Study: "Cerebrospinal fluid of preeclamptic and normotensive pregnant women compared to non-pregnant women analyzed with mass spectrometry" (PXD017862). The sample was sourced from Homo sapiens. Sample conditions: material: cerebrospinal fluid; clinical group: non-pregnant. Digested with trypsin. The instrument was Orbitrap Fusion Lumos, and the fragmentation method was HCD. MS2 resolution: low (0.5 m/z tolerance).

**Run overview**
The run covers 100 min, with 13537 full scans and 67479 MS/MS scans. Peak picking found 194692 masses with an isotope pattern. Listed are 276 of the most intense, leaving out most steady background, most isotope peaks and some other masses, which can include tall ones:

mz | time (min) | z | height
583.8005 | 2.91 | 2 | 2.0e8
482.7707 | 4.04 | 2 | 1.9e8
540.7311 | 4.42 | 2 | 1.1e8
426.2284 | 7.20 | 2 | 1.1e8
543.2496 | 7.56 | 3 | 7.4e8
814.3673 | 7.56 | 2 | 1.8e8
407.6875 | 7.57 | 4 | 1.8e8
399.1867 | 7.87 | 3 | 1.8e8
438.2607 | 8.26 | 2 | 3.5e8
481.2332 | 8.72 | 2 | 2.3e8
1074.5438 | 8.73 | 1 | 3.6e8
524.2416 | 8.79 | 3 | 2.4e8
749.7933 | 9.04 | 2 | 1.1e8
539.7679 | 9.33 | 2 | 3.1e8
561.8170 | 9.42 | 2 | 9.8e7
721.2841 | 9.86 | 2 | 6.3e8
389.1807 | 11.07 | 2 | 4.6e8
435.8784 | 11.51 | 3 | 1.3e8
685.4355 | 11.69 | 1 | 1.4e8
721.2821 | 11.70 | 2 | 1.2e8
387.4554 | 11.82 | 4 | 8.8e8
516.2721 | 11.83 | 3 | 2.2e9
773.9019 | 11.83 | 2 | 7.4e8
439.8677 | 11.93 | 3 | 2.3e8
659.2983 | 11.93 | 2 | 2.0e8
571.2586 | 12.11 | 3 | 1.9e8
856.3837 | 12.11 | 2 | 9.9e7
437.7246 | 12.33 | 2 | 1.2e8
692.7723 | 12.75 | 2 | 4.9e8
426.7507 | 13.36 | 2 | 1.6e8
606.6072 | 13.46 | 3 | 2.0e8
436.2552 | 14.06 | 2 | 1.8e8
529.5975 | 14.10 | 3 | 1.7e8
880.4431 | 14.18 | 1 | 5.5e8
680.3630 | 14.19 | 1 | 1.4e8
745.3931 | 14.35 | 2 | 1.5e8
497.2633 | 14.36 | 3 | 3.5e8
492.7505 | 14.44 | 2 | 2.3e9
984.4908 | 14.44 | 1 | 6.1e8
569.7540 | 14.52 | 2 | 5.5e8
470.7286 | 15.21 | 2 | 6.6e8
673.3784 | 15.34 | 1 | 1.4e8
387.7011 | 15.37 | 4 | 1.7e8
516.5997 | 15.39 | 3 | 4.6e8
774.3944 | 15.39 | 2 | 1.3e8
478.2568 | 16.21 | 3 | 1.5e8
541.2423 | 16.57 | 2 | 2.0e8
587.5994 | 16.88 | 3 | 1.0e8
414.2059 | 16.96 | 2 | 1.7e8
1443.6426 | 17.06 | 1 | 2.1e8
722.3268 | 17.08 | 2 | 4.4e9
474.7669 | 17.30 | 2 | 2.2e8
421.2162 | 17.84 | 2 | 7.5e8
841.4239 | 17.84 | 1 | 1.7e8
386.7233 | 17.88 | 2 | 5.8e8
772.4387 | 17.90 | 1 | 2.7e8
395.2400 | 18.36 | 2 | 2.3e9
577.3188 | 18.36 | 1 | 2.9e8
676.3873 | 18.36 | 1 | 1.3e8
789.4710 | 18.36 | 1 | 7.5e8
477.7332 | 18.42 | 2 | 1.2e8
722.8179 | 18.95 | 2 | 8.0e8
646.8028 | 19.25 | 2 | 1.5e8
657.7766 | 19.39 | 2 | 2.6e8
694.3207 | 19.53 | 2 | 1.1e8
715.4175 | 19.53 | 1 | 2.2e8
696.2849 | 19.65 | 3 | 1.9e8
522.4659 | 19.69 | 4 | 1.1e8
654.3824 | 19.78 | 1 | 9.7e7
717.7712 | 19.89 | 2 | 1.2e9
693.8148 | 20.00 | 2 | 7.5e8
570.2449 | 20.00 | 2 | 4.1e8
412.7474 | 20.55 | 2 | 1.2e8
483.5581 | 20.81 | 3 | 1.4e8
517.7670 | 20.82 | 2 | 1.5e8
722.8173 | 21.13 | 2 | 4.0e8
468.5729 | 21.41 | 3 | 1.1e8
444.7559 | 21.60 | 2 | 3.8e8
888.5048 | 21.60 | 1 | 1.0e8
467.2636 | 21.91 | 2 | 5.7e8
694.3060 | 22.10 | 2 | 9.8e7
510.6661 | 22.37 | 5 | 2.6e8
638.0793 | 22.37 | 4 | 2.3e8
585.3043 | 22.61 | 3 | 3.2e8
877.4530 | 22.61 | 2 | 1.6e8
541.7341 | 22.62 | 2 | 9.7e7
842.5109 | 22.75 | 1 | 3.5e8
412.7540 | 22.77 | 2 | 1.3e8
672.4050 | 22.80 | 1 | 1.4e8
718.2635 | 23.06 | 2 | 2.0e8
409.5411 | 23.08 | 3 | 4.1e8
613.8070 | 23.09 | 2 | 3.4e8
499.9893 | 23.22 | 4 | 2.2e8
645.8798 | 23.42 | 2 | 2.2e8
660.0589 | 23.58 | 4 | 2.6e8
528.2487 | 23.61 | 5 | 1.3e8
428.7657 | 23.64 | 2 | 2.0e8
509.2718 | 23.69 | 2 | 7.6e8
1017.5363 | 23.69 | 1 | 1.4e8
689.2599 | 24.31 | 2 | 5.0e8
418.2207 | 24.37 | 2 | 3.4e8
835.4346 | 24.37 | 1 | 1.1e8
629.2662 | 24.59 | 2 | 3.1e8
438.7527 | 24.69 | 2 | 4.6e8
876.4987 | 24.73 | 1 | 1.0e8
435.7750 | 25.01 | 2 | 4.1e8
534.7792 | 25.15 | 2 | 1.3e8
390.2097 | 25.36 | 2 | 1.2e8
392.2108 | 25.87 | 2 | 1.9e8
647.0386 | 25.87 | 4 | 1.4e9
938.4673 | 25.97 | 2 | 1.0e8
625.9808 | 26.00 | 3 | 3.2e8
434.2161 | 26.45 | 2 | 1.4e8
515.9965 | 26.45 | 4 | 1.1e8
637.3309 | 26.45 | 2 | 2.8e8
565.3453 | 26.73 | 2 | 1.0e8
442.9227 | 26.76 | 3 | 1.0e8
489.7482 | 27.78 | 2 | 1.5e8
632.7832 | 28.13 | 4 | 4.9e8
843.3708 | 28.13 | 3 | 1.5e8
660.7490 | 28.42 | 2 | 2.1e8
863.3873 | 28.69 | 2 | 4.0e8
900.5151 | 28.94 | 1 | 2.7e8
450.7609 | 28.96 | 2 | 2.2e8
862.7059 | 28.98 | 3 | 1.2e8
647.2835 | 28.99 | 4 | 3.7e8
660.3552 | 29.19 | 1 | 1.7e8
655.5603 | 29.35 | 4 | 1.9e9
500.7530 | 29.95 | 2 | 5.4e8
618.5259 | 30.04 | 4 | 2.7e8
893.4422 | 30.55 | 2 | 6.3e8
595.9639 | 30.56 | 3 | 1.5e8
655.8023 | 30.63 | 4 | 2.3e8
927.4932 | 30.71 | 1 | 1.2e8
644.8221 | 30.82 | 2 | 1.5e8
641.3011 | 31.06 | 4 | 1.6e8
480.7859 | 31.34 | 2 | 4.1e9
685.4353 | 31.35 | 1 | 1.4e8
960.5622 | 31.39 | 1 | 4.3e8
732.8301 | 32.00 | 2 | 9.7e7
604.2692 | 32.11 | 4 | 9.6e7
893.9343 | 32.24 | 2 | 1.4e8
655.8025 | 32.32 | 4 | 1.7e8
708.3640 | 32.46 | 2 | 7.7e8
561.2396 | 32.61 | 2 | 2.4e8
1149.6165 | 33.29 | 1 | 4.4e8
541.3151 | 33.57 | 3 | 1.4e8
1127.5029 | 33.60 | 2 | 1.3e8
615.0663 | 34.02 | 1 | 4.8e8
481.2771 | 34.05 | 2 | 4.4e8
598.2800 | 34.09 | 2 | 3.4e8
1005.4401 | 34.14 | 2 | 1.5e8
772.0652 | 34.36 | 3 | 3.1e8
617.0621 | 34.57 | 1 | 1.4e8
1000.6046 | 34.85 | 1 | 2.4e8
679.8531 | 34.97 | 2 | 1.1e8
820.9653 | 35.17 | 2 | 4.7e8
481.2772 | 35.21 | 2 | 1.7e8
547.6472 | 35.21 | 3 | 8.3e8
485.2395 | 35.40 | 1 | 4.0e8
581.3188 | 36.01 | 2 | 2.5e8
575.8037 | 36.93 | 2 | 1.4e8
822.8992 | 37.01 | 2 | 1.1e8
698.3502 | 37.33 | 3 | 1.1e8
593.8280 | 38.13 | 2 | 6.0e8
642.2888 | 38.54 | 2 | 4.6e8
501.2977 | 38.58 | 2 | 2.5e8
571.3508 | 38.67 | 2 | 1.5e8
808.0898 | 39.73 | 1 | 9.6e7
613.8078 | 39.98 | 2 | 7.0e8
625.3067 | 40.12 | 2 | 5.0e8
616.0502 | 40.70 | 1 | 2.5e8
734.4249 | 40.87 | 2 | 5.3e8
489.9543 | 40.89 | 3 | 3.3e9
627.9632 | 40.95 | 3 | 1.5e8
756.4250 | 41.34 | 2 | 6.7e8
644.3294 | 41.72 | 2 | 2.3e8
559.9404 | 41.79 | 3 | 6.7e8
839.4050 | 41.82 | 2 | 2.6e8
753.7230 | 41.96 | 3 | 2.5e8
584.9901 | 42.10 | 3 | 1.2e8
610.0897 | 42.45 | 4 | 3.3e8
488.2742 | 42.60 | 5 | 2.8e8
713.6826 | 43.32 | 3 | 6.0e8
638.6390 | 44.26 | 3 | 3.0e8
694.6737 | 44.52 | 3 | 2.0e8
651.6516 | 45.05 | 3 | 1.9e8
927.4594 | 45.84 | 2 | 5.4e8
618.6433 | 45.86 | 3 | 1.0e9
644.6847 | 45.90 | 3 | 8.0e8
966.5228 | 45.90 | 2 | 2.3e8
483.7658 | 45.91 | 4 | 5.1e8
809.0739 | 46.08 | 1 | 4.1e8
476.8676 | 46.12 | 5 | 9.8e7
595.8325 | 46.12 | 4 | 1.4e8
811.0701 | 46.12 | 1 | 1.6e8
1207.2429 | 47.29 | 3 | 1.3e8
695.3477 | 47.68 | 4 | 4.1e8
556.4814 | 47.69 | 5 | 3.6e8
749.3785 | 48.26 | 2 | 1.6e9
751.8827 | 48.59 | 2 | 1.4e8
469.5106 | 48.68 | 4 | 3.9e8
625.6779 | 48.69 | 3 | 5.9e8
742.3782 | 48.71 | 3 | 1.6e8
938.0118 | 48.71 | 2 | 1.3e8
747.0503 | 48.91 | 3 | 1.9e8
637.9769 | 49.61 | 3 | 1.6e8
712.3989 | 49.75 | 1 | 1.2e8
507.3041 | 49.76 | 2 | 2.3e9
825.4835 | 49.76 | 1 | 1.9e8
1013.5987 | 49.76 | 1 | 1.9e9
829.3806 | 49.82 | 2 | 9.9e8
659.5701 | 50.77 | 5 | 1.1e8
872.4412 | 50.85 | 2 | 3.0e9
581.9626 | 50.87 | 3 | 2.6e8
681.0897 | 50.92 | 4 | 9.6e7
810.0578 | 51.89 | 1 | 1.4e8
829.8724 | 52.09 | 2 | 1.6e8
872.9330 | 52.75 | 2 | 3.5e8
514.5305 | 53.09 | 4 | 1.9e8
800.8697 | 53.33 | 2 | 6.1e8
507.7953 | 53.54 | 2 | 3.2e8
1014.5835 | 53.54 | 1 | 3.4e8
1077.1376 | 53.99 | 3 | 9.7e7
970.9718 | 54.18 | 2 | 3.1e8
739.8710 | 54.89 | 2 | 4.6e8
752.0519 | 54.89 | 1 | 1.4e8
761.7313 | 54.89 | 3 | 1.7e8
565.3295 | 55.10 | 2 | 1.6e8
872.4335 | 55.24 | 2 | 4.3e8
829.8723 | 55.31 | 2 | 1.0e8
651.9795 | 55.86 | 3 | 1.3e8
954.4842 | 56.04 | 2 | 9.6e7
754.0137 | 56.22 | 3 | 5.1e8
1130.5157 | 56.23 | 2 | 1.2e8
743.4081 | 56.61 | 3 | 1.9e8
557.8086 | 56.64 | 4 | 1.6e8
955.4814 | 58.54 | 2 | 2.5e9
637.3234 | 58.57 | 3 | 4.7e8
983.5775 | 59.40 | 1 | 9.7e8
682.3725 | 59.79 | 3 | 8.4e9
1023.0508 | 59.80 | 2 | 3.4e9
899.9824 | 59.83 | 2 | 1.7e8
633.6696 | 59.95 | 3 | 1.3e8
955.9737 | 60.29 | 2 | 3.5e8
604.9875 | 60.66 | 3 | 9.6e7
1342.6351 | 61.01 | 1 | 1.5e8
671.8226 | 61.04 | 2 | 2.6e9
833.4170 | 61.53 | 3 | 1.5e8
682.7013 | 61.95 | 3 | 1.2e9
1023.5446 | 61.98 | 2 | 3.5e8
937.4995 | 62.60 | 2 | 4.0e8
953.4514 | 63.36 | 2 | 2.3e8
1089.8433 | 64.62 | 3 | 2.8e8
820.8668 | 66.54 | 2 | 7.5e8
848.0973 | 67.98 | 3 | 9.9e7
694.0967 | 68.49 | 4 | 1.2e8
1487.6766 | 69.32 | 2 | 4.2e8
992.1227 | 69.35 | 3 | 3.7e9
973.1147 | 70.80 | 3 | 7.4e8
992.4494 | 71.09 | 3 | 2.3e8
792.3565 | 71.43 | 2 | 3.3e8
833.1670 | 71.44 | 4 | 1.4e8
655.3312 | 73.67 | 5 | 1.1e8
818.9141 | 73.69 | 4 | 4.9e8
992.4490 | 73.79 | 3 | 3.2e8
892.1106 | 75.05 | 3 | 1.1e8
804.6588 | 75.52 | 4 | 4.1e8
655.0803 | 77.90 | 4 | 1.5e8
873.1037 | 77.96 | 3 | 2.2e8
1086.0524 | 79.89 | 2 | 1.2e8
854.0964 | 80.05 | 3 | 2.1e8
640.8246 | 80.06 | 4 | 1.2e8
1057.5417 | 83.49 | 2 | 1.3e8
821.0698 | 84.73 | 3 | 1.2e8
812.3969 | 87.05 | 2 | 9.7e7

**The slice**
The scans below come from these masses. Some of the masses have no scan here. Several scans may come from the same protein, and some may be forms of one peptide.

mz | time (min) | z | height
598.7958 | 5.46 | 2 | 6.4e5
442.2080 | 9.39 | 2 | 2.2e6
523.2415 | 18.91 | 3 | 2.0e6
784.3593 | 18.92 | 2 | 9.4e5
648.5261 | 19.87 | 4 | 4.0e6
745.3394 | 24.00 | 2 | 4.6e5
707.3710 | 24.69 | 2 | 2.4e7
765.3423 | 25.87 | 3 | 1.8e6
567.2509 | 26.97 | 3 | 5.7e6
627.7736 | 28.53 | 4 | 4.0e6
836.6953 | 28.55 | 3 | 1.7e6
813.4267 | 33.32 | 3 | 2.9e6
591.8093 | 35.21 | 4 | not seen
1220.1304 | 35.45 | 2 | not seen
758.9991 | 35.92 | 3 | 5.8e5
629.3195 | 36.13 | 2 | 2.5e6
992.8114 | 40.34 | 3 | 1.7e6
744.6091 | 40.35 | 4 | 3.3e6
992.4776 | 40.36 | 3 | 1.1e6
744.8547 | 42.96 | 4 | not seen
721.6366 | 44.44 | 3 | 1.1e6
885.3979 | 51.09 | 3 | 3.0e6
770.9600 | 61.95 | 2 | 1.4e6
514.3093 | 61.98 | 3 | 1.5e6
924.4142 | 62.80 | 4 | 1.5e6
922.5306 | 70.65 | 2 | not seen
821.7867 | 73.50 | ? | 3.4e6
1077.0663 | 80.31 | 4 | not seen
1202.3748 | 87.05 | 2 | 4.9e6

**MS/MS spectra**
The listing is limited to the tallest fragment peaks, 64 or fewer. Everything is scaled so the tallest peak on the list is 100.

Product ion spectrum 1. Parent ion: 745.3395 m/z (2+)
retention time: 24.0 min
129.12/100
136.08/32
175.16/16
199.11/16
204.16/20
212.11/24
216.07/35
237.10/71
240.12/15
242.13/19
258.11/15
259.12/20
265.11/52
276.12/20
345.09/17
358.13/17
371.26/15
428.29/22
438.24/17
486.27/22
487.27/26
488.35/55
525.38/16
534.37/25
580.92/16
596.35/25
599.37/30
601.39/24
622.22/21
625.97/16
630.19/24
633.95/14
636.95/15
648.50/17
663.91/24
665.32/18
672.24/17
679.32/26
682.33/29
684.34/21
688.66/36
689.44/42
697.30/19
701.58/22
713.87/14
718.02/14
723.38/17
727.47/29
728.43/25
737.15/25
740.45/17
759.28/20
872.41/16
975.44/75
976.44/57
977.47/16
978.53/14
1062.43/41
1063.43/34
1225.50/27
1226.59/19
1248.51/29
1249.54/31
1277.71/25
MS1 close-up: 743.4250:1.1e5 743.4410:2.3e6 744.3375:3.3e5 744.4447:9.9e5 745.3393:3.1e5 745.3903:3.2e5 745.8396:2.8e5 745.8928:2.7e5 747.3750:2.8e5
Peptide: TYYSPNYNPQSR
Probability correct: 99%
From: Ceruloplasmin (CP, P00450)
What each peak is:
ion	m/z
y1	175.16
y4	487.27
y5	601.39
y8	975.44
y8^2	488.35
y9	1062.43
y10	1225.50
b2	265.11
b3	428.29
b7-17	872.41
a2	237.10
imm. Y	136.08
y8+i	976.44
y9+i	1063.43
y10+i	1226.59

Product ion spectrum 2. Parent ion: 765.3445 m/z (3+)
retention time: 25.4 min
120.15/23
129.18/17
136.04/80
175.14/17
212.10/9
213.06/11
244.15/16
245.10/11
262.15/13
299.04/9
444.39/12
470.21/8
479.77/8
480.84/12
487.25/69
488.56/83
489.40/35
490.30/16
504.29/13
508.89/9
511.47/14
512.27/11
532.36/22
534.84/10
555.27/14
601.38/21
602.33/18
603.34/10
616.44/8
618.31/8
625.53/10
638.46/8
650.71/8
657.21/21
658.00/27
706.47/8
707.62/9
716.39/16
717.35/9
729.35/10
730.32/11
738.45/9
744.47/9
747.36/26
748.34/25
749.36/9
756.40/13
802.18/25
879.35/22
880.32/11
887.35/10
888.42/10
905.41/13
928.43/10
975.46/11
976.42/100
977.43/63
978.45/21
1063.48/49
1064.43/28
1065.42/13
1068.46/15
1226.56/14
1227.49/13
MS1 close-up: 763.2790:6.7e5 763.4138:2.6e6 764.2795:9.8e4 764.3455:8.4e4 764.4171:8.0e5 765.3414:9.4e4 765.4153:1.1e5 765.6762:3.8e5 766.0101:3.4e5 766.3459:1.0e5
Relative to scan 1, the neutral mass is about 804.35 Da heavier. Shared peaks include scan 1's y1, y4 and y8^2.
Peptide: FNKNNEGTYYSPNYN[+0.9840]PQSR
Probability correct: 90%
From: Ceruloplasmin (CP, P00450)
What each peak is:
ion	m/z
y1	175.14
y4	487.25
y7	879.35
y8	976.42
y8^2	488.56
y9	1063.48
y9^2	532.36
y10	1226.56
b4	504.29
b5	618.31
b6	747.36
b8	905.41
b9	1068.46
b9^2	534.84
b10^2	616.44
y4-17	470.21
y8-18^2	479.77
b6-18	729.35
b6-17	730.32
b8-17	888.42
b11-18^2	650.71
b13-18^2	756.40
y2 or b2	262.15
imm. F	120.15
imm. Y	136.04
y7+i	880.32
y8+i	977.43
y9+i	1064.43
y10+i	1227.49

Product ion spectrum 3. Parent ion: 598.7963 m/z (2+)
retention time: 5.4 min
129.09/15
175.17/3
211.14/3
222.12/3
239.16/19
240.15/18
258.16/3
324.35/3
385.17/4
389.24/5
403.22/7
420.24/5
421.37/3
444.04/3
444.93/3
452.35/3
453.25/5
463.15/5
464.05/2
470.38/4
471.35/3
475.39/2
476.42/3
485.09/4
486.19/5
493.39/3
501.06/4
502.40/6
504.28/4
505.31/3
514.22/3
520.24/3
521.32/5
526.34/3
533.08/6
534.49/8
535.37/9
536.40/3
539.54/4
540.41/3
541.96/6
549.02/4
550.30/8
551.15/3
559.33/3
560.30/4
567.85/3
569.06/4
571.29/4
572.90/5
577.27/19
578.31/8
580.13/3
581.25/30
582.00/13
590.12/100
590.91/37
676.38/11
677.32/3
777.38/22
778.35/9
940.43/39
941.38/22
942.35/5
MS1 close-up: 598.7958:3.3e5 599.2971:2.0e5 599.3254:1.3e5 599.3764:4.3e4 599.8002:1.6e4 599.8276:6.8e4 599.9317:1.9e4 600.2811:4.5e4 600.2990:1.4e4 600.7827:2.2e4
Peptide: QKYTVNQC[+57.0215]R
Probability correct: 99%
From: Ceruloplasmin (CP, P00450)
What each peak is:
ion	m/z
y1	175.17
y3	463.15
y4	577.27
y5	676.38
y6	777.38
y6^2	389.24
y7	940.43
b3	420.24
b4	521.32
y4-17	560.30
b2-18	239.16
b3-17	403.22
b4-17	504.28
prec-18^2	590.12
y4+i	578.31
y5+i	677.32
y6+i	778.35
y7+i	941.38

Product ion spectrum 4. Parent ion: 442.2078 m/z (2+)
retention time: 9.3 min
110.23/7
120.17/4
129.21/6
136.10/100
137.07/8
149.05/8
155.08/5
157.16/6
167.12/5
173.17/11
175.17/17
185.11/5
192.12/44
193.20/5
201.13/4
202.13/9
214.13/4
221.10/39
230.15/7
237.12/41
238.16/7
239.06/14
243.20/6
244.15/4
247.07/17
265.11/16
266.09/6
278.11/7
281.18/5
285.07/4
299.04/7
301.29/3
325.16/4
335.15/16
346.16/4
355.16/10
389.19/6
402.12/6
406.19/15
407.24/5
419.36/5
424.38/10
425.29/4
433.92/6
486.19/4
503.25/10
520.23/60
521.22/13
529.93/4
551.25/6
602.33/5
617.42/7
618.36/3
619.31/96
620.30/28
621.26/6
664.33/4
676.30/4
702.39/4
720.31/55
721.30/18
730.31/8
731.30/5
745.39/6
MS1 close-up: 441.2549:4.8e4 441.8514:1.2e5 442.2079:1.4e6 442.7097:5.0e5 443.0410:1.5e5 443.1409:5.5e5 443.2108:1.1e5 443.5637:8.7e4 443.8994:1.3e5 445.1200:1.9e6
Peptide: YTVNQCR
Probability correct: 99%
From: Ceruloplasmin (CP, P00450)
What each peak is:
ion	m/z
y1	175.17
y2	278.11
y3	406.19
y4	520.23
y5	619.31
y6	720.31
b2	265.11
y1-18	157.16
y3-17	389.19
y4-17	503.25
y5-17	602.33
y6-18	702.39
b2-18	247.07
b3-18	346.16
a2	237.12
y3+i	407.24
y4+i	521.22
y5+i	620.30
y6+i	721.30

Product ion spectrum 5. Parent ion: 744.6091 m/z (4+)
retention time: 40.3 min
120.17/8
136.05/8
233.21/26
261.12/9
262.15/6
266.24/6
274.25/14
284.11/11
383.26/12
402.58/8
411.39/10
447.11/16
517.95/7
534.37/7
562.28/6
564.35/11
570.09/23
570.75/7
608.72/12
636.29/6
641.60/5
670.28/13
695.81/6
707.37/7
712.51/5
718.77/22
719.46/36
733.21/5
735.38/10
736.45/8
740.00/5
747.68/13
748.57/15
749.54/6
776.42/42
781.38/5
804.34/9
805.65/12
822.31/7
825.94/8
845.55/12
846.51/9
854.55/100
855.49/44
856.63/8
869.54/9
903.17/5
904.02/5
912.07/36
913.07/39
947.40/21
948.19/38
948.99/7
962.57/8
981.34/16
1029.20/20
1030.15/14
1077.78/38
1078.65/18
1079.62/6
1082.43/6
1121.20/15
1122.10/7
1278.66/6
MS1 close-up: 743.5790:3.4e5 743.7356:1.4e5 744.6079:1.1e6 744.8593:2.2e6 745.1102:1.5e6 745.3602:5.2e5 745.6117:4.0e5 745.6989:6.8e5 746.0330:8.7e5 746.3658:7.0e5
Peptide: FLC[+57.0215]TGGVSPYADPNTC[+57.0215]RGDSGGPLIVHK
Probability correct: 99%
From: Complement factor B (CFB, P00751)
What each peak is:
ion	m/z
y2	284.11
y3	383.26
y16^2	854.55
y16^3	570.09
y17^2	912.07
y18^2	947.40
y19^2	1029.20
y20^2	1077.78
y20^3	718.77
y21^2	1121.20
b2	261.12
b6	636.29
b7	735.38
b8	822.31
b10	1082.43
y2-18	266.24
y16-18^2	845.55
y17-18^2	903.17
b8-18	804.34
a2	233.21
a7	707.37
imm. F	120.17
imm. Y	136.05

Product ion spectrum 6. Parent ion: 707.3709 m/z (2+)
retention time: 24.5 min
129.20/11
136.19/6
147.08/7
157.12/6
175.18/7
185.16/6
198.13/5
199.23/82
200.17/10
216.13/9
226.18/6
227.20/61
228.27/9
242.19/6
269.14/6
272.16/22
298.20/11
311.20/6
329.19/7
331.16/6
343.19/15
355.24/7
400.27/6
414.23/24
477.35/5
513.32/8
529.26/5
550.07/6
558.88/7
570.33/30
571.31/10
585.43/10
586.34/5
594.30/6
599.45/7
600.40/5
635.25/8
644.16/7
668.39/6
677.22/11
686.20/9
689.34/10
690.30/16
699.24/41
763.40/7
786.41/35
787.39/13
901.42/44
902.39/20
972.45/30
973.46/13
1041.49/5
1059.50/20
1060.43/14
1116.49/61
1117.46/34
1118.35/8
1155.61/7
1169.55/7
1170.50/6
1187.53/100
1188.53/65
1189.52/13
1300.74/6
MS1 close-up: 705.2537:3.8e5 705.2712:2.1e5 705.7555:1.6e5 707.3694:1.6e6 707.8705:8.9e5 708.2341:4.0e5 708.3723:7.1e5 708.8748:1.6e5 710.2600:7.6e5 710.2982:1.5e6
Peptide: ILAGSADSEGVAAPR
Probability correct: 99%
From: ProSAAS (PCSK1N, Q9UHG2)
What each peak is:
ion	m/z
y1	175.18
y2	272.16
y3	343.19
y4	414.23
y6	570.33
y7	699.24
y8	786.41
y9	901.42
y10	972.45
y11	1059.50
y12	1116.49
y12^2	558.88
y13	1187.53
y13^2	594.30
y14	1300.74
b2	227.20
b3	298.20
b4	355.24
y1-18	157.12
y11-18	1041.49
y13-18	1169.55
y13-18^2	585.43
a2	199.23
y5 or b6	513.32
y6+i	571.31
y8+i	787.39
y9+i	902.39
y10+i	973.46
y11+i	1060.43
y12+i	1117.46
y13+i	1188.53

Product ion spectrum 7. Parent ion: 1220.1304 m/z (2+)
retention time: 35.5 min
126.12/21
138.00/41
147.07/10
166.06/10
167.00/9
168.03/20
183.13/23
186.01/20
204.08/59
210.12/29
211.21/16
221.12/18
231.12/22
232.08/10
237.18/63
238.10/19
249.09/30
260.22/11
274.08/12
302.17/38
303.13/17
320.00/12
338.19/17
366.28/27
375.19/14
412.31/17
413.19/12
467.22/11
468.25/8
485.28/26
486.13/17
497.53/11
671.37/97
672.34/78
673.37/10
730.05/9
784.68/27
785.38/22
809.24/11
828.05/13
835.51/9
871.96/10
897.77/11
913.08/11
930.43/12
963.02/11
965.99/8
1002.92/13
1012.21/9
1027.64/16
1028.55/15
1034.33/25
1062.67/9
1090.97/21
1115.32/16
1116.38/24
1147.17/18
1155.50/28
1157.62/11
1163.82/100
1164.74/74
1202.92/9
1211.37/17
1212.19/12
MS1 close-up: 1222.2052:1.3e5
Peptide: LPPTTTC[+57.0215]QQ[+0.9840]QKEELLPAQDIK
Probability correct: 40%
Alternative assignments: LPPTTTC[+57.0215]Q[+0.9840]QQKEELLPAQDIK (25%); LPPTTTC[+57.0215]QQQ[+0.9840]KEELLPAQDIK (15%); LPPTTTC[+57.0215]QQQKEELLPAQ[+0.9840]DIK (10%)
Positional isomers that this scan does not fully resolve.
From: Complement factor B (CFB, P00751)
What each peak is (first sequence):
ion	m/z
y1	147.07
y2	260.22
y3	375.19
y6	671.37
y7	784.68
y8	897.77
y10	1155.50
y19^2	1115.32
y20^2	1163.82
y4-18	485.28
a2	183.13
prec-18^2	1211.37

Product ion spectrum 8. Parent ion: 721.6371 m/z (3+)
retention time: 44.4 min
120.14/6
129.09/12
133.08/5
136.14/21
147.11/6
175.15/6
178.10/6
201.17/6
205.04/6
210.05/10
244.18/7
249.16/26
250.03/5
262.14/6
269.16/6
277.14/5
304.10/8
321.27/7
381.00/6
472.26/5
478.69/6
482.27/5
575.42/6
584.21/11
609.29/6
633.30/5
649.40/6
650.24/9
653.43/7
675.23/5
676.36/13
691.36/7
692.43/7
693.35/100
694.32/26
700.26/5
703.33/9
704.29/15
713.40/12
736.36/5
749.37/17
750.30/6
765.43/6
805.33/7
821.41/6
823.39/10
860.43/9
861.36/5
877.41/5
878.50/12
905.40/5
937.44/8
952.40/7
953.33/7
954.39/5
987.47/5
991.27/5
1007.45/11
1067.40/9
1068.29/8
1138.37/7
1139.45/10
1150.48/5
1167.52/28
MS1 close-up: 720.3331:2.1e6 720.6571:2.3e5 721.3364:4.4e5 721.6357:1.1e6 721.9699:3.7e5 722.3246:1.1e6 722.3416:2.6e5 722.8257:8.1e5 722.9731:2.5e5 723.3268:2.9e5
Peptide: MHSMNGFM[+15.9949]YGNQPGLTMCK
Probability correct: 80%
Alternative assignments: MHSM[+15.9949]NGFMYGNQPGLTMCK (15%)
Positional isomers that this scan does not fully resolve.
From: Ceruloplasmin (CP, P00450)
What each peak is (first sequence):
ion	m/z
y1	147.11
y4	482.27
y7	749.37
y8	877.41
b2	269.16
b4^2	244.18
b7	805.33
b8	952.40
y1-18	129.09
y8-17	860.43
y18-18^2	1007.45
b5-17	584.21
imm. F	120.14
imm. Y	136.14
y7+i	750.30
y8-17+i	861.36

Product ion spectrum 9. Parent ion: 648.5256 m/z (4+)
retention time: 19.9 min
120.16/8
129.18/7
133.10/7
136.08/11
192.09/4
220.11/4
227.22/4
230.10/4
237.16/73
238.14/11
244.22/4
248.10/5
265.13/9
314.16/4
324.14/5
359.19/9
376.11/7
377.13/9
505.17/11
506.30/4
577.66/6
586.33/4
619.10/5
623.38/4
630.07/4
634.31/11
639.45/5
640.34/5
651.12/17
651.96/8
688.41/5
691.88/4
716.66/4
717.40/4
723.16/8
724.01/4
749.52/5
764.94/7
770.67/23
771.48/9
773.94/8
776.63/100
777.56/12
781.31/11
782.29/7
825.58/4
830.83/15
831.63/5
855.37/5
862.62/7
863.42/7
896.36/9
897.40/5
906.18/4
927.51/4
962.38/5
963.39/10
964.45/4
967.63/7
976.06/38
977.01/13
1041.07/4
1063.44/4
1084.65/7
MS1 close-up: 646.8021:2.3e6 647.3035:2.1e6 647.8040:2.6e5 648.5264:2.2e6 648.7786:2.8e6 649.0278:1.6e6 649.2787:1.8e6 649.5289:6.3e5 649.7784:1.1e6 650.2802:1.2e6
Peptide: TYC[+57.0215]SEPEKVDKDNEDFQ[+0.9840]ESNR
Probability correct: 70%
Alternative assignments: TYC[+57.0215]SEPEKVDKDNEDFQESN[+0.9840]R (25%)
Positional isomers that this scan does not fully resolve.
From: Ceruloplasmin (CP, P00450)
What each peak is (first sequence):
ion	m/z
y3	376.11
y4	505.17
y5	634.31
y6	781.31
y7	896.36
y11^2	691.88
y12^2	749.52
y15^2	927.51
y16^2	976.06
y16^3	651.12
y19^3	776.63
y20^3	830.83
b2	265.13
y3-17	359.19
a2	237.16
imm. F	120.16
imm. Y	136.08
y4+i	506.30
y6+i	782.29
y7+i	897.40

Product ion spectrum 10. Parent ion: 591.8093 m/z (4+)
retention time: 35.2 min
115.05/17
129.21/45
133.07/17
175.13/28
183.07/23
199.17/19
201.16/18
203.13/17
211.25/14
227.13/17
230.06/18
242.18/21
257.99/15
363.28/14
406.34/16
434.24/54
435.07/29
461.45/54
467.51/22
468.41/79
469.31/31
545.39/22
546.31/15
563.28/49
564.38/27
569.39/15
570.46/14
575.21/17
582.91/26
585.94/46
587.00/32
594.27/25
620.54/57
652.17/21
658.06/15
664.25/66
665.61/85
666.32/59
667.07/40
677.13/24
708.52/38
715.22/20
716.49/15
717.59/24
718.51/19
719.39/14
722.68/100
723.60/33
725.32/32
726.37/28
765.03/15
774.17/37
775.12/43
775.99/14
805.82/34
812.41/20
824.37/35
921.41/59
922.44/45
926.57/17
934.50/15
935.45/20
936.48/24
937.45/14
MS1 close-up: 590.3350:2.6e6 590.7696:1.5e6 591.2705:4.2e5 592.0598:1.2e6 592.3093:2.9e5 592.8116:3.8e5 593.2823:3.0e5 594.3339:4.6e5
Peptide: LKYGQTIRPIC[+57.0215]LPC[+57.0215]TEGTTR
Probability correct: 90%
From: Complement factor B (CFB, P00751)
What each peak is:
ion	m/z
y1	175.13
y4	434.24
y5	563.28
y6	664.25
y7	824.37
y8	921.41
y8^2	461.45
y18^3	708.52
b2	242.18
b3^2	203.13
b10^2	585.94
b11^2	666.32
b12^2	722.68

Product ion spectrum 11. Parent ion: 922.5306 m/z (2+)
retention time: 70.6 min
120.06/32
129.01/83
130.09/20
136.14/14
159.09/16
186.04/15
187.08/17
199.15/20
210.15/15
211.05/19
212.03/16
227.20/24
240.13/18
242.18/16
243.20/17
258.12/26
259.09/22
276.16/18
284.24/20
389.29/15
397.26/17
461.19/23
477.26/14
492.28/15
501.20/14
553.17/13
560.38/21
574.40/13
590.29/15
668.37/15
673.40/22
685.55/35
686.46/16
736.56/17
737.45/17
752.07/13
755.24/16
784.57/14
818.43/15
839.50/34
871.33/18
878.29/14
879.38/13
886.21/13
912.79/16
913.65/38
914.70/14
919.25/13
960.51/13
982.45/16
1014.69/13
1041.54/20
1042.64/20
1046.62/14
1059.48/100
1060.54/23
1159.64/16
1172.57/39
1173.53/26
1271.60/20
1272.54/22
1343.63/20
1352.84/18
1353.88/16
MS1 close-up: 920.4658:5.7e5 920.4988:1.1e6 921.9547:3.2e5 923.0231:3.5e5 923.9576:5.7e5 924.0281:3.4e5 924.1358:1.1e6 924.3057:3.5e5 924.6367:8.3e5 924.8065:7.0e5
Peptide: KFICPLTGLWPINTLK
Probability correct: 80%
From: Beta-2-glycoprotein 1 (APOH, P02749), if the peptide is right
What each peak is:
ion	m/z
y7	871.33
y9	1041.54
y12	1352.84
b2	276.16
b3	389.29
b4	492.28
b10	1159.64
y1-18	129.01
y2-18	242.18
y2-17	243.20
b2-18	258.12
y6 or b12^2	685.55
prec-18^2	913.65
imm. F	120.06
imm. W	159.09
y12+i	1353.88

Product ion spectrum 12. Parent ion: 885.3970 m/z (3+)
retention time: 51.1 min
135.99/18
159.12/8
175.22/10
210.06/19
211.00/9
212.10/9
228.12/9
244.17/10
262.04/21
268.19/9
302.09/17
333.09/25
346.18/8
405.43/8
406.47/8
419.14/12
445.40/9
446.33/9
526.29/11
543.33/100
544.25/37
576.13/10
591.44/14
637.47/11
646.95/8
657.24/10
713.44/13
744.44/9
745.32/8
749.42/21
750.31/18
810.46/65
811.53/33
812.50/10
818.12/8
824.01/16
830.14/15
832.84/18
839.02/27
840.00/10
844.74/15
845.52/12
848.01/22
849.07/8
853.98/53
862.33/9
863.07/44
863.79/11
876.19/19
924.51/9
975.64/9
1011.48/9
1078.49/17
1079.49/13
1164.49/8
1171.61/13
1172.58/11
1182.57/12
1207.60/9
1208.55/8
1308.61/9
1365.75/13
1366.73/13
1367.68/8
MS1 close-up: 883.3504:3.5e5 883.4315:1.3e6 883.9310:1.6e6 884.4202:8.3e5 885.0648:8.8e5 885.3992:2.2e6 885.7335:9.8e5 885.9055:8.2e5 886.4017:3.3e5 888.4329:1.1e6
Peptide: WSGQTAIC[+57.0215]DN[+0.9840]GAGYC[+57.0215]SNPGIPIGTR selected as M+1
Probability correct: 75%
Alternative assignments: WSGQ[+0.9840]TAIC[+57.0215]DN[+0.9840]GAGYC[+57.0215]SNPGIPIGTR (10%)
From: Complement factor B (CFB, P00751)
What each peak is (first sequence):
ion	m/z
y1	175.22
y3	333.09
y4	446.33
y5	543.33
y7	713.44
y8	810.46
y9	924.51
y10	1011.48
y11	1171.61
y16^2	818.12
b7	744.44
y5-17	526.29
imm. Y	135.99
imm. W	159.12
y5+i	544.25
y8+i	811.53
y11+i	1172.58

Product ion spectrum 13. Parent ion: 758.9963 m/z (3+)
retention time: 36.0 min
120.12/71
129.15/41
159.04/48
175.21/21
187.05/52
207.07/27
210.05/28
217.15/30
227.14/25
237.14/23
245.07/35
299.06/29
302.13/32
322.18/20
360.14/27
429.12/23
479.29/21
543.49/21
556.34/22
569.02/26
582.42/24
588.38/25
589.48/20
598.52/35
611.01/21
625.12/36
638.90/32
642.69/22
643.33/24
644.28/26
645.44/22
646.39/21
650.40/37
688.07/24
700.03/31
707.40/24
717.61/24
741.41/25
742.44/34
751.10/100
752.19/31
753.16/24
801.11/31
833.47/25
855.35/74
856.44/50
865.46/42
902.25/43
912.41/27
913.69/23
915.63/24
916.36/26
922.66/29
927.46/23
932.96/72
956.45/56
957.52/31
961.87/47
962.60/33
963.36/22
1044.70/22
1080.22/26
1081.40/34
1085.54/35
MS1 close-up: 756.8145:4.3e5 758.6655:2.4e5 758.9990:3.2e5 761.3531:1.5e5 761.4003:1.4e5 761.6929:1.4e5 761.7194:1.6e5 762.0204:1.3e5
Peptide: GEDEDEVSEAQETPDHAIFR selected as M+1
Probability correct: 80%
From: Adipocyte enhancer-binding protein 1 (AEBP1, Q8IUX7), if the peptide is right
What each peak is:
ion	m/z
y1	175.21
y2	322.18
y5	643.33
y7	855.35
y8	956.45
y9	1085.54
y9^2	543.49
y11^2	642.69
y11^3	429.12
y12^2	707.40
y13^2	751.10
y16^2	922.66
y18^2	1044.70
b2	187.05
b3	302.13
a2	159.04
imm. F	120.12
y7+i	856.44
y8+i	957.52

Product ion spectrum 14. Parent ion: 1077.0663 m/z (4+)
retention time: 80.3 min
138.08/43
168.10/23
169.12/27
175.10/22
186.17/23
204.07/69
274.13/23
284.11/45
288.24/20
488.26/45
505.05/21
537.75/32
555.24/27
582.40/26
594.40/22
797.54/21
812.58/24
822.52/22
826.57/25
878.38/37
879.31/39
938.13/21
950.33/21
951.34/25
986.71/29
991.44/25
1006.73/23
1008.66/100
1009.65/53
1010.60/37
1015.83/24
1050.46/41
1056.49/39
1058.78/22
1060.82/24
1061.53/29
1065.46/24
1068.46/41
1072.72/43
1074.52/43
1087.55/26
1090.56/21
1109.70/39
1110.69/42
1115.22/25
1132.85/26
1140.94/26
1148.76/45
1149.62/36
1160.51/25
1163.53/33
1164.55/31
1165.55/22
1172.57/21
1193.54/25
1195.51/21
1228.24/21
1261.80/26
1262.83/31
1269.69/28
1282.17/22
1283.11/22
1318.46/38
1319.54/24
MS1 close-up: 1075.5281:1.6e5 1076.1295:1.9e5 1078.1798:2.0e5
Peptide: TRYEDVNPVLLSGPEAPWRDPELLEGTC[+57.0215]TPVQLVALIR selected as M+1
Probability correct: 90%
From: Multiple inositol polyphosphate phosphatase 1 (MINPP1, Q9UNW1)
What each peak is:
ion	m/z
y1	175.10
y2	288.24
y7	812.58
y9	1008.66
y9^2	505.05
y10	1109.70
y11	1269.69
y20^2	1140.94
y22^2	1282.17
y30^3	1110.69
b7	878.38
b8^2	488.26
b9	1074.52
b9^2	537.75
b10^2	594.40
b20^2	1148.76
b22^2	1261.80
b23^2	1318.46
b9-18	1056.49
y9+i	1009.65

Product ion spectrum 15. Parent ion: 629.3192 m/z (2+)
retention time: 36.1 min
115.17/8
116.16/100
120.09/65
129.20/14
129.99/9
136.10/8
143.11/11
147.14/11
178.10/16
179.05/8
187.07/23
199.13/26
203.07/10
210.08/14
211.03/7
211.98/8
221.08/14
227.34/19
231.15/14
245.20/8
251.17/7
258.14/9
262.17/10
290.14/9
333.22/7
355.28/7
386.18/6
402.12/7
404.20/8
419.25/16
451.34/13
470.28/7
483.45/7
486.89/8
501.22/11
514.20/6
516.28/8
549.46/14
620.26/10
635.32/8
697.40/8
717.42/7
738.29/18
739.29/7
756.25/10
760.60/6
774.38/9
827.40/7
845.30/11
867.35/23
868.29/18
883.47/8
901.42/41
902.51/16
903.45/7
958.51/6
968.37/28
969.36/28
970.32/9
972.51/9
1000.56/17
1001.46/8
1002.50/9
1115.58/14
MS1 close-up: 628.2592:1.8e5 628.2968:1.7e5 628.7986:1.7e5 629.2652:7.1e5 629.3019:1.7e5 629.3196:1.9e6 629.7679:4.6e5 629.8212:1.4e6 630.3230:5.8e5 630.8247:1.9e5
Relative to scan 6, the neutral mass is about 156.10 Da lighter. The peaks in common include that scan's b2 and b4. Moved by the same mass: that scan's y2 to 116.16 (y1 here), y3 to 187.07 (y2 here), y4 to 258.14 (y3 here).
Peptide: ILAGSADSEGVAAP
Probability correct: 90%
From: ProSAAS (PCSK1N, Q9UHG2)
What each peak is:
ion	m/z
y1	116.16
y2	187.07
y3	258.14
b2	227.34
b4	355.28
b10	901.42
b11	1000.56
b8-18	697.40
b9-17	827.40
b10-18	883.47
a2	199.13
prec-18^2	620.26
b10+i	902.51
b11+i	1001.46

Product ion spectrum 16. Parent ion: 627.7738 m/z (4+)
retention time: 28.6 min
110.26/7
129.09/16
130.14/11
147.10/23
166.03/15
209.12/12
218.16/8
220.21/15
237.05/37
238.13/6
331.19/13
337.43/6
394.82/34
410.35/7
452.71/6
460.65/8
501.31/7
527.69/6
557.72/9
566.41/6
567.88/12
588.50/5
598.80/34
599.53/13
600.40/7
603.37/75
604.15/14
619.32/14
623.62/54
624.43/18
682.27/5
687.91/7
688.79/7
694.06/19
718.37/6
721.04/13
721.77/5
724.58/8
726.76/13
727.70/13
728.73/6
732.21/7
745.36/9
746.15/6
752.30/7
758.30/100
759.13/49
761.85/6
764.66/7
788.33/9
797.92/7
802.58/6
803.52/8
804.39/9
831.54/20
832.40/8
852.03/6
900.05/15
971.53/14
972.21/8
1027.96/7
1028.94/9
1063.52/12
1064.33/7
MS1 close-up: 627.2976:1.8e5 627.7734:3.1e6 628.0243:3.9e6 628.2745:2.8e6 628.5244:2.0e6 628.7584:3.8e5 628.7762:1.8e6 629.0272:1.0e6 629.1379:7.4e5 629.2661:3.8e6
Peptide: SKDETR[+0.9840]VSTNGSDDPEDAGAGENR
Probability correct: 50%
Alternative assignments: SKDETRVSTN[+0.9840]GSDDPEDAGAGENR (20%)
Positional isomers that this scan does not fully resolve.
From: E3 ubiquitin-protein ligase Itchy homolog (ITCH, Q96J02), if the peptide is right
What each peak is (first sequence):
ion	m/z
y6	603.37
y15^2	752.30
y21^3	726.76
b3	331.19
b3^2	166.03
b6	718.37
b8^2	452.71

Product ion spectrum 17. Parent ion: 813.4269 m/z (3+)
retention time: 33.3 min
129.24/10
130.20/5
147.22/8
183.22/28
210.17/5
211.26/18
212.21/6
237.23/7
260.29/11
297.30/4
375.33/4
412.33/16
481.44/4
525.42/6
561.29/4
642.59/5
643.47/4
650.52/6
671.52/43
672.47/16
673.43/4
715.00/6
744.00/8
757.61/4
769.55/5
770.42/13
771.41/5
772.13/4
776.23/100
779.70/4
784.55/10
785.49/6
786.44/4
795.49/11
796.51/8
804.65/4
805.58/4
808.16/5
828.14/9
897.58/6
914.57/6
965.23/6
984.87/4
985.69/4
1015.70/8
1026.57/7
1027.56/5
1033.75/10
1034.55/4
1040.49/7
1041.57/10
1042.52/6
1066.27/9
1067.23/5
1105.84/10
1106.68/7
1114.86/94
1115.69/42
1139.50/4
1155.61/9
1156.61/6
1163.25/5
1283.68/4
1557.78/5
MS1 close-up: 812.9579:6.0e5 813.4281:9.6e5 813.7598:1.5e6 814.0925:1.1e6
Peptide: LPPTTTC[+57.0215]QQQKEELLPAQDIK
Probability correct: 99%
From: Complement factor B (CFB, P00751)
What each peak is:
ion	m/z
y1	147.22
y2	260.29
y3	375.33
y6	671.52
y7	784.55
y8	897.58
y9	1026.57
y13^2	770.42
y15^2	914.57
y16^2	965.23
y17^2	1015.70
y18^2	1066.27
y19^2	1114.86
y20^2	1163.25
b2	211.26
b11	1283.68
b14^2	828.14
y1-18	129.24
y19-18^2	1105.84
a2	183.22
b10 or y10	1155.61
y6+i	672.47
y7+i	785.49

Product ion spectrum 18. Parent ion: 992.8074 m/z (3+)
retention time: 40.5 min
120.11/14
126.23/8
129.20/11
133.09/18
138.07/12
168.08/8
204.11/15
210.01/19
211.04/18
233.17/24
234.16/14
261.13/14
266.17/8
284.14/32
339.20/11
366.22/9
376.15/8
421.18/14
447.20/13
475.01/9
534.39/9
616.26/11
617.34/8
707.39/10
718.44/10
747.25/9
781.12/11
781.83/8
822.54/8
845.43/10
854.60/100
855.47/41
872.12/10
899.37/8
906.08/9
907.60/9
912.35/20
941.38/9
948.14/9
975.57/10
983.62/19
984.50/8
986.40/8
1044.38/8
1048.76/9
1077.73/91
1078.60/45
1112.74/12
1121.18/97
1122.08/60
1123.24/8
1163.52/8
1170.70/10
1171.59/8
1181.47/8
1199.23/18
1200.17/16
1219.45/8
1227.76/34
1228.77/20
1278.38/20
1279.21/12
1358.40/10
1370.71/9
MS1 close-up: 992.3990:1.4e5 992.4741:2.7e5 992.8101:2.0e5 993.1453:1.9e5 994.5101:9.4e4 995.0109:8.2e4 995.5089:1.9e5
Peptide: FLC[+57.0215]TGGVSPYADPNTC[+57.0215]RGDSGGPLIVHK selected as M+1
Probability correct: 75%
Alternative assignments: FLC[+57.0215]TGGVSPYADPN[+0.9840]TC[+57.0215]RGDSGGPLIVHK (10%)
The extra dalton could be deamidation or an isotope peak.
From: Complement factor B (CFB, P00751)
What each peak is (first sequence):
ion	m/z
y2	284.14
y9	907.60
y16^2	854.60
y17^2	912.35
y20^2	1077.73
y21^2	1121.18
y22^2	1170.70
y23^2	1199.23
y24^2	1227.76
y25^2	1278.38
y26^2	1358.40
y26^3	906.08
b2	261.13
b3	421.18
b8	822.54
y2-18	266.17
y3-17	366.22
y24-17^2	1219.45
b15-18^2	781.83
a2	233.17
imm. F	120.11

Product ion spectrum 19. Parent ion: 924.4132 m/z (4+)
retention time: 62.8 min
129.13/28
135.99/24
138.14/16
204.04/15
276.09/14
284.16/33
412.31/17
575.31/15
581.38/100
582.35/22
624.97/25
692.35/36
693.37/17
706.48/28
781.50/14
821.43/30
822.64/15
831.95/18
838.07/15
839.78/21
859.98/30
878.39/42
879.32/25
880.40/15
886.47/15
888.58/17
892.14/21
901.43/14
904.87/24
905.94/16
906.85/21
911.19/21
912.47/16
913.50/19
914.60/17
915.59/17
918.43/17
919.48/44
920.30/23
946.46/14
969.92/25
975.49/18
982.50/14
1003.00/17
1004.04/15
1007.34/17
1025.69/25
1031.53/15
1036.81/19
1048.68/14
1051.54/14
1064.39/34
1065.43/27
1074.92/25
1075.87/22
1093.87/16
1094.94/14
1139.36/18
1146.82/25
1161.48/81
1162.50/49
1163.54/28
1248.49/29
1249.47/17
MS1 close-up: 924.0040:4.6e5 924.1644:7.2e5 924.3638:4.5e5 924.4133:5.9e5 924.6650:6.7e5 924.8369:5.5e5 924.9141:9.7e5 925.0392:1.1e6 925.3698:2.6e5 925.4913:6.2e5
Peptide: ADDKVYPGEQYTYMLLATEEQSPGEGDGNC[+57.0215]VTR selected as M+1
Probability correct: 85%
From: Ceruloplasmin (CP, P00450)
What each peak is:
ion	m/z
y2	276.09
y6	706.48
y7	821.43
y8	878.39
y9	1007.34
y10	1064.39
y11	1161.48
y11^2	581.38
y12	1248.49
b6	692.35
b9	975.49
b3-18	284.16
y12^2 or b11-18^2	624.97
prec-18^4	919.48
imm. Y	135.99
b6+i	693.37
y8+i	879.32
y10+i	1065.43
y11+i	1162.50
y12+i	1249.47

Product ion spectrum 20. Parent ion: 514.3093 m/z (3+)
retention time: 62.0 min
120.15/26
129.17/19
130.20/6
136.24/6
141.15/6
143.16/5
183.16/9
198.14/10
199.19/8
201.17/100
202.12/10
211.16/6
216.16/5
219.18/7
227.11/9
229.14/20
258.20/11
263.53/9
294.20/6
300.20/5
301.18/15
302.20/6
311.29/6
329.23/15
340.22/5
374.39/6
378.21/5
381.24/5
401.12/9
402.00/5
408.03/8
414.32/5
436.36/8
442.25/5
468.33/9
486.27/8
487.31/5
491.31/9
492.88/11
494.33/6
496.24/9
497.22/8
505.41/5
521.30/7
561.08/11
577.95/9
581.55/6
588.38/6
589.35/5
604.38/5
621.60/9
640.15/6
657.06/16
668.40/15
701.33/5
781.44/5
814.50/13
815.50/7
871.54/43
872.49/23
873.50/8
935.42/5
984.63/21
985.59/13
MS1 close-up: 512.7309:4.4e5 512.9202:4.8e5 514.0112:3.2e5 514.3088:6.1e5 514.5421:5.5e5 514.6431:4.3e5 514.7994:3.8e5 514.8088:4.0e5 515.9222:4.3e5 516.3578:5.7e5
Peptide: DIASGLIGPLIICKK
Probability correct: 99%
From: Ceruloplasmin (CP, P00450)
What each peak is:
ion	m/z
y3	378.21
y4	491.31
y5	604.38
y7	814.50
y7^2	408.03
y8	871.54
y8^2	436.36
y9	984.63
y9^2	492.88
y9^3	329.23
y11^2	577.95
y12^2	621.60
y13^2	657.06
b2	229.14
b3	300.20
y1-18	129.17
y2-17	258.20
b2-18	211.16
a2	201.17
y7+i	815.50
y8+i	872.49
y9+i	985.59

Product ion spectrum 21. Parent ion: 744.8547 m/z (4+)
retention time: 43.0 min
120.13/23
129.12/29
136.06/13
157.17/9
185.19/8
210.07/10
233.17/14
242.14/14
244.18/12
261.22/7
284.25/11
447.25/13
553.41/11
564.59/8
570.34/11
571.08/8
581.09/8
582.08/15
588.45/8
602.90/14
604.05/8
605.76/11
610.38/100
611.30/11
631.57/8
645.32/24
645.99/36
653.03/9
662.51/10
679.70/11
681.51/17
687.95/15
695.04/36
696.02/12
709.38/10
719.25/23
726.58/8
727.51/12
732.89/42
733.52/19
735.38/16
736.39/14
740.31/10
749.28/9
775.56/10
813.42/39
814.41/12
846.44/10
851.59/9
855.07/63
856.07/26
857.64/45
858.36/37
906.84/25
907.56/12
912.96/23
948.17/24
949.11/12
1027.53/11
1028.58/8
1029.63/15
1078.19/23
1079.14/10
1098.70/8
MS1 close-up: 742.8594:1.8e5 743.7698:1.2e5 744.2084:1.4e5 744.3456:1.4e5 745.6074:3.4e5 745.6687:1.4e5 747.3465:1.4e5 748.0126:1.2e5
Peptide: FLC[+57.0215]TGGVSPYADPN[+0.9840]TC[+57.0215]RGDSGGPLIVHK
Probability correct: 20%
Alternative assignments: FLC[+57.0215]TGGVSPYADPNTC[+57.0215]R[+0.9840]GDSGGPLIVHK (15%)
Positional isomers that this scan does not fully resolve.
From: Complement factor B (CFB, P00751), if the peptide is right
What each peak is (first sequence):
ion	m/z
y2	284.25
y9	907.56
y14^2	749.28
y16^2	855.07
y18^2	948.17
y19^2	1029.63
y20^2	1078.19
y20^3	719.25
b2	261.22
b7	735.38
y1-18	129.12
b21-18^2	1098.70
a2	233.17
imm. F	120.13
imm. Y	136.06

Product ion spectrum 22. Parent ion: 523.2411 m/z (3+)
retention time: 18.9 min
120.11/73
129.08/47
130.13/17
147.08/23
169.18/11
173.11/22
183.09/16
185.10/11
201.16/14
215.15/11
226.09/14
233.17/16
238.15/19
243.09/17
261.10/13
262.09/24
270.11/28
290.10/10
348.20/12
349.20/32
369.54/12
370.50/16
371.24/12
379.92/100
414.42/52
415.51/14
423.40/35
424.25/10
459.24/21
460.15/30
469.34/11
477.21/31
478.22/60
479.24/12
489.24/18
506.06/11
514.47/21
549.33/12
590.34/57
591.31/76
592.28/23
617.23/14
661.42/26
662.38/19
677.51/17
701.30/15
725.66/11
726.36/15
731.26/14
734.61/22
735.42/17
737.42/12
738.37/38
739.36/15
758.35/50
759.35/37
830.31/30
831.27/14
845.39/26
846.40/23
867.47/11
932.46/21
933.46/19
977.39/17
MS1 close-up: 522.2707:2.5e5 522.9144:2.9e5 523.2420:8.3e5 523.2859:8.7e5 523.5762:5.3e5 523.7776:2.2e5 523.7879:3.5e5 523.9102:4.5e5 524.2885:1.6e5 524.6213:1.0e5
Peptide: VNKDDEEFIESN[+0.9840]K
Probability correct: 90%
From: Ceruloplasmin (CP, P00450)
What each peak is:
ion	m/z
y1	147.08
y2	262.09
y3	349.20
y4	478.22
y5	591.31
y6	738.37
y7	867.47
b6	701.30
b7	830.31
b8	977.39
b8^2	489.24
y1-18	129.08
imm. F	120.11
y4+i	479.24
y5+i	592.28
y6+i	739.36
b7+i	831.27

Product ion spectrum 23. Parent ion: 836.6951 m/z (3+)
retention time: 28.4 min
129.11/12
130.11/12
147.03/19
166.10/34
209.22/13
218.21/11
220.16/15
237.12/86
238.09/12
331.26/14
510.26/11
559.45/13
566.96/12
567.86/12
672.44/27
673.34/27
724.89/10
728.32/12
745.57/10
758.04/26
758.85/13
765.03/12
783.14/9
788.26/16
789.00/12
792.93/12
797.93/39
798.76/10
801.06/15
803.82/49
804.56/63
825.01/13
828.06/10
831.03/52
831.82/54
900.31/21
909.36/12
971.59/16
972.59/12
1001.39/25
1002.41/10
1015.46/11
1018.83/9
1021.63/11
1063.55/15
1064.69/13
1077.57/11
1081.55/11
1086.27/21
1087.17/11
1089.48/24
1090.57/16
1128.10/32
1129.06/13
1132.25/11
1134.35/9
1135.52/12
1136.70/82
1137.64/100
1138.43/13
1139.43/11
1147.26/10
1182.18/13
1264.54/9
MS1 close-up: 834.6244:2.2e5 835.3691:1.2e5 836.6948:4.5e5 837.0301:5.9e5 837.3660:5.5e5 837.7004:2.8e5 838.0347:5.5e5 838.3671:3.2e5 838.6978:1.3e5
Peptide: not identified

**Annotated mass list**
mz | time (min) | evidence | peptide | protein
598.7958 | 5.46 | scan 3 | QKYTVNQC[+57.0215]R | CP
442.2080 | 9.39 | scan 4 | YTVNQCR | CP
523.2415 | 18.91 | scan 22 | VNKDDEEFIESN[+0.9840]K | CP
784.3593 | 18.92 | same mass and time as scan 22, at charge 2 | VNKDDEEFIESN[+0.9840]K | CP
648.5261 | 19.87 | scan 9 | TYC[+57.0215]SEPEKVDKDNEDFQ[+0.9840]ESNR (site uncertain) | CP
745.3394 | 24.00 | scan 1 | TYYSPNYNPQSR | CP
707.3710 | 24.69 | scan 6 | ILAGSADSEGVAAPR | PCSK1N
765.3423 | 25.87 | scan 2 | FNKNNEGTYYSPNYN[+0.9840]PQSR | CP
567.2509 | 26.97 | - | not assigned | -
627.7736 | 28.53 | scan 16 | SKDETR[+0.9840]VSTNGSDDPEDAGAGENR (uncertain) | ITCH, if the peptide is right
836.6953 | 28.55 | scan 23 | not assigned | -
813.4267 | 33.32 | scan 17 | LPPTTTC[+57.0215]QQQKEELLPAQDIK | CFB
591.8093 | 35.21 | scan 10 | LKYGQTIRPIC[+57.0215]LPC[+57.0215]TEGTTR | CFB
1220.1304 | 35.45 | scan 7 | LPPTTTC[+57.0215]QQ[+0.9840]QKEELLPAQDIK (site uncertain) | CFB
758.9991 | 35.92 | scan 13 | GEDEDEVSEAQETPDHAIFR selected as M+1 (uncertain) | AEBP1, if the peptide is right
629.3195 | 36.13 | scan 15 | ILAGSADSEGVAAP | PCSK1N
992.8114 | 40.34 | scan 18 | FLC[+57.0215]TGGVSPYADPNTC[+57.0215]RGDSGGPLIVHK selected as M+1 (uncertain) | CFB
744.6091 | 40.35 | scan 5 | FLC[+57.0215]TGGVSPYADPNTC[+57.0215]RGDSGGPLIVHK | CFB
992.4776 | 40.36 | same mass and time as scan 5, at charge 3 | FLC[+57.0215]TGGVSPYADPNTC[+57.0215]RGDSGGPLIVHK | CFB
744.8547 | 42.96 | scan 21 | FLC[+57.0215]TGGVSPYADPN[+0.9840]TC[+57.0215]RGDSGGPLIVHK (only a guess) | CFB, if the peptide is right
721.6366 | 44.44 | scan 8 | MHSMNGFM[+15.9949]YGNQPGLTMCK (site uncertain) | CP
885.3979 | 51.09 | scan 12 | WSGQTAIC[+57.0215]DN[+0.9840]GAGYC[+57.0215]SNPGIPIGTR selected as M+1 (modification uncertain) | CFB
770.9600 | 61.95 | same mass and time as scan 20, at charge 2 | DIASGLIGPLIICKK | CP
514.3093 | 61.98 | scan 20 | DIASGLIGPLIICKK | CP
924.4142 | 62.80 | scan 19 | ADDKVYPGEQYTYMLLATEEQSPGEGDGNC[+57.0215]VTR selected as M+1 | CP
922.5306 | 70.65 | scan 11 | KFICPLTGLWPINTLK (uncertain) | APOH, if the peptide is right
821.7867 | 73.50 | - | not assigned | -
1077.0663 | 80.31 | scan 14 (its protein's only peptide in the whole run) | TRYEDVNPVLLSGPEAPWRDPELLEGTC[+57.0215]TPVQLVALIR selected as M+1 | MINPP1 (rests on one peptide)
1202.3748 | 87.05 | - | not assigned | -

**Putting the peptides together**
- Scans 1, 2, 3, 4, 8, 9, 19, 20 and 22: 9 peptides of Ceruloplasmin (CP, P00450). These scans cover residues 145-177, 188-202, 238-258, 482-500, 620-638, 711-719 and 945-957 of its 1065 residues.
- Scans 5, 7, 10, 12, 17 and 18: 4 peptides of Complement factor B (CFB, P00751). These scans cover residues 151-175, 586-605, 609-629 and 680-707 of its 764 residues. Scan 21 may belong here too.
- Scans 6 and 15: 2 peptides of ProSAAS (PCSK1N, Q9UHG2). These scans cover residues 202-216 of its 260 residues.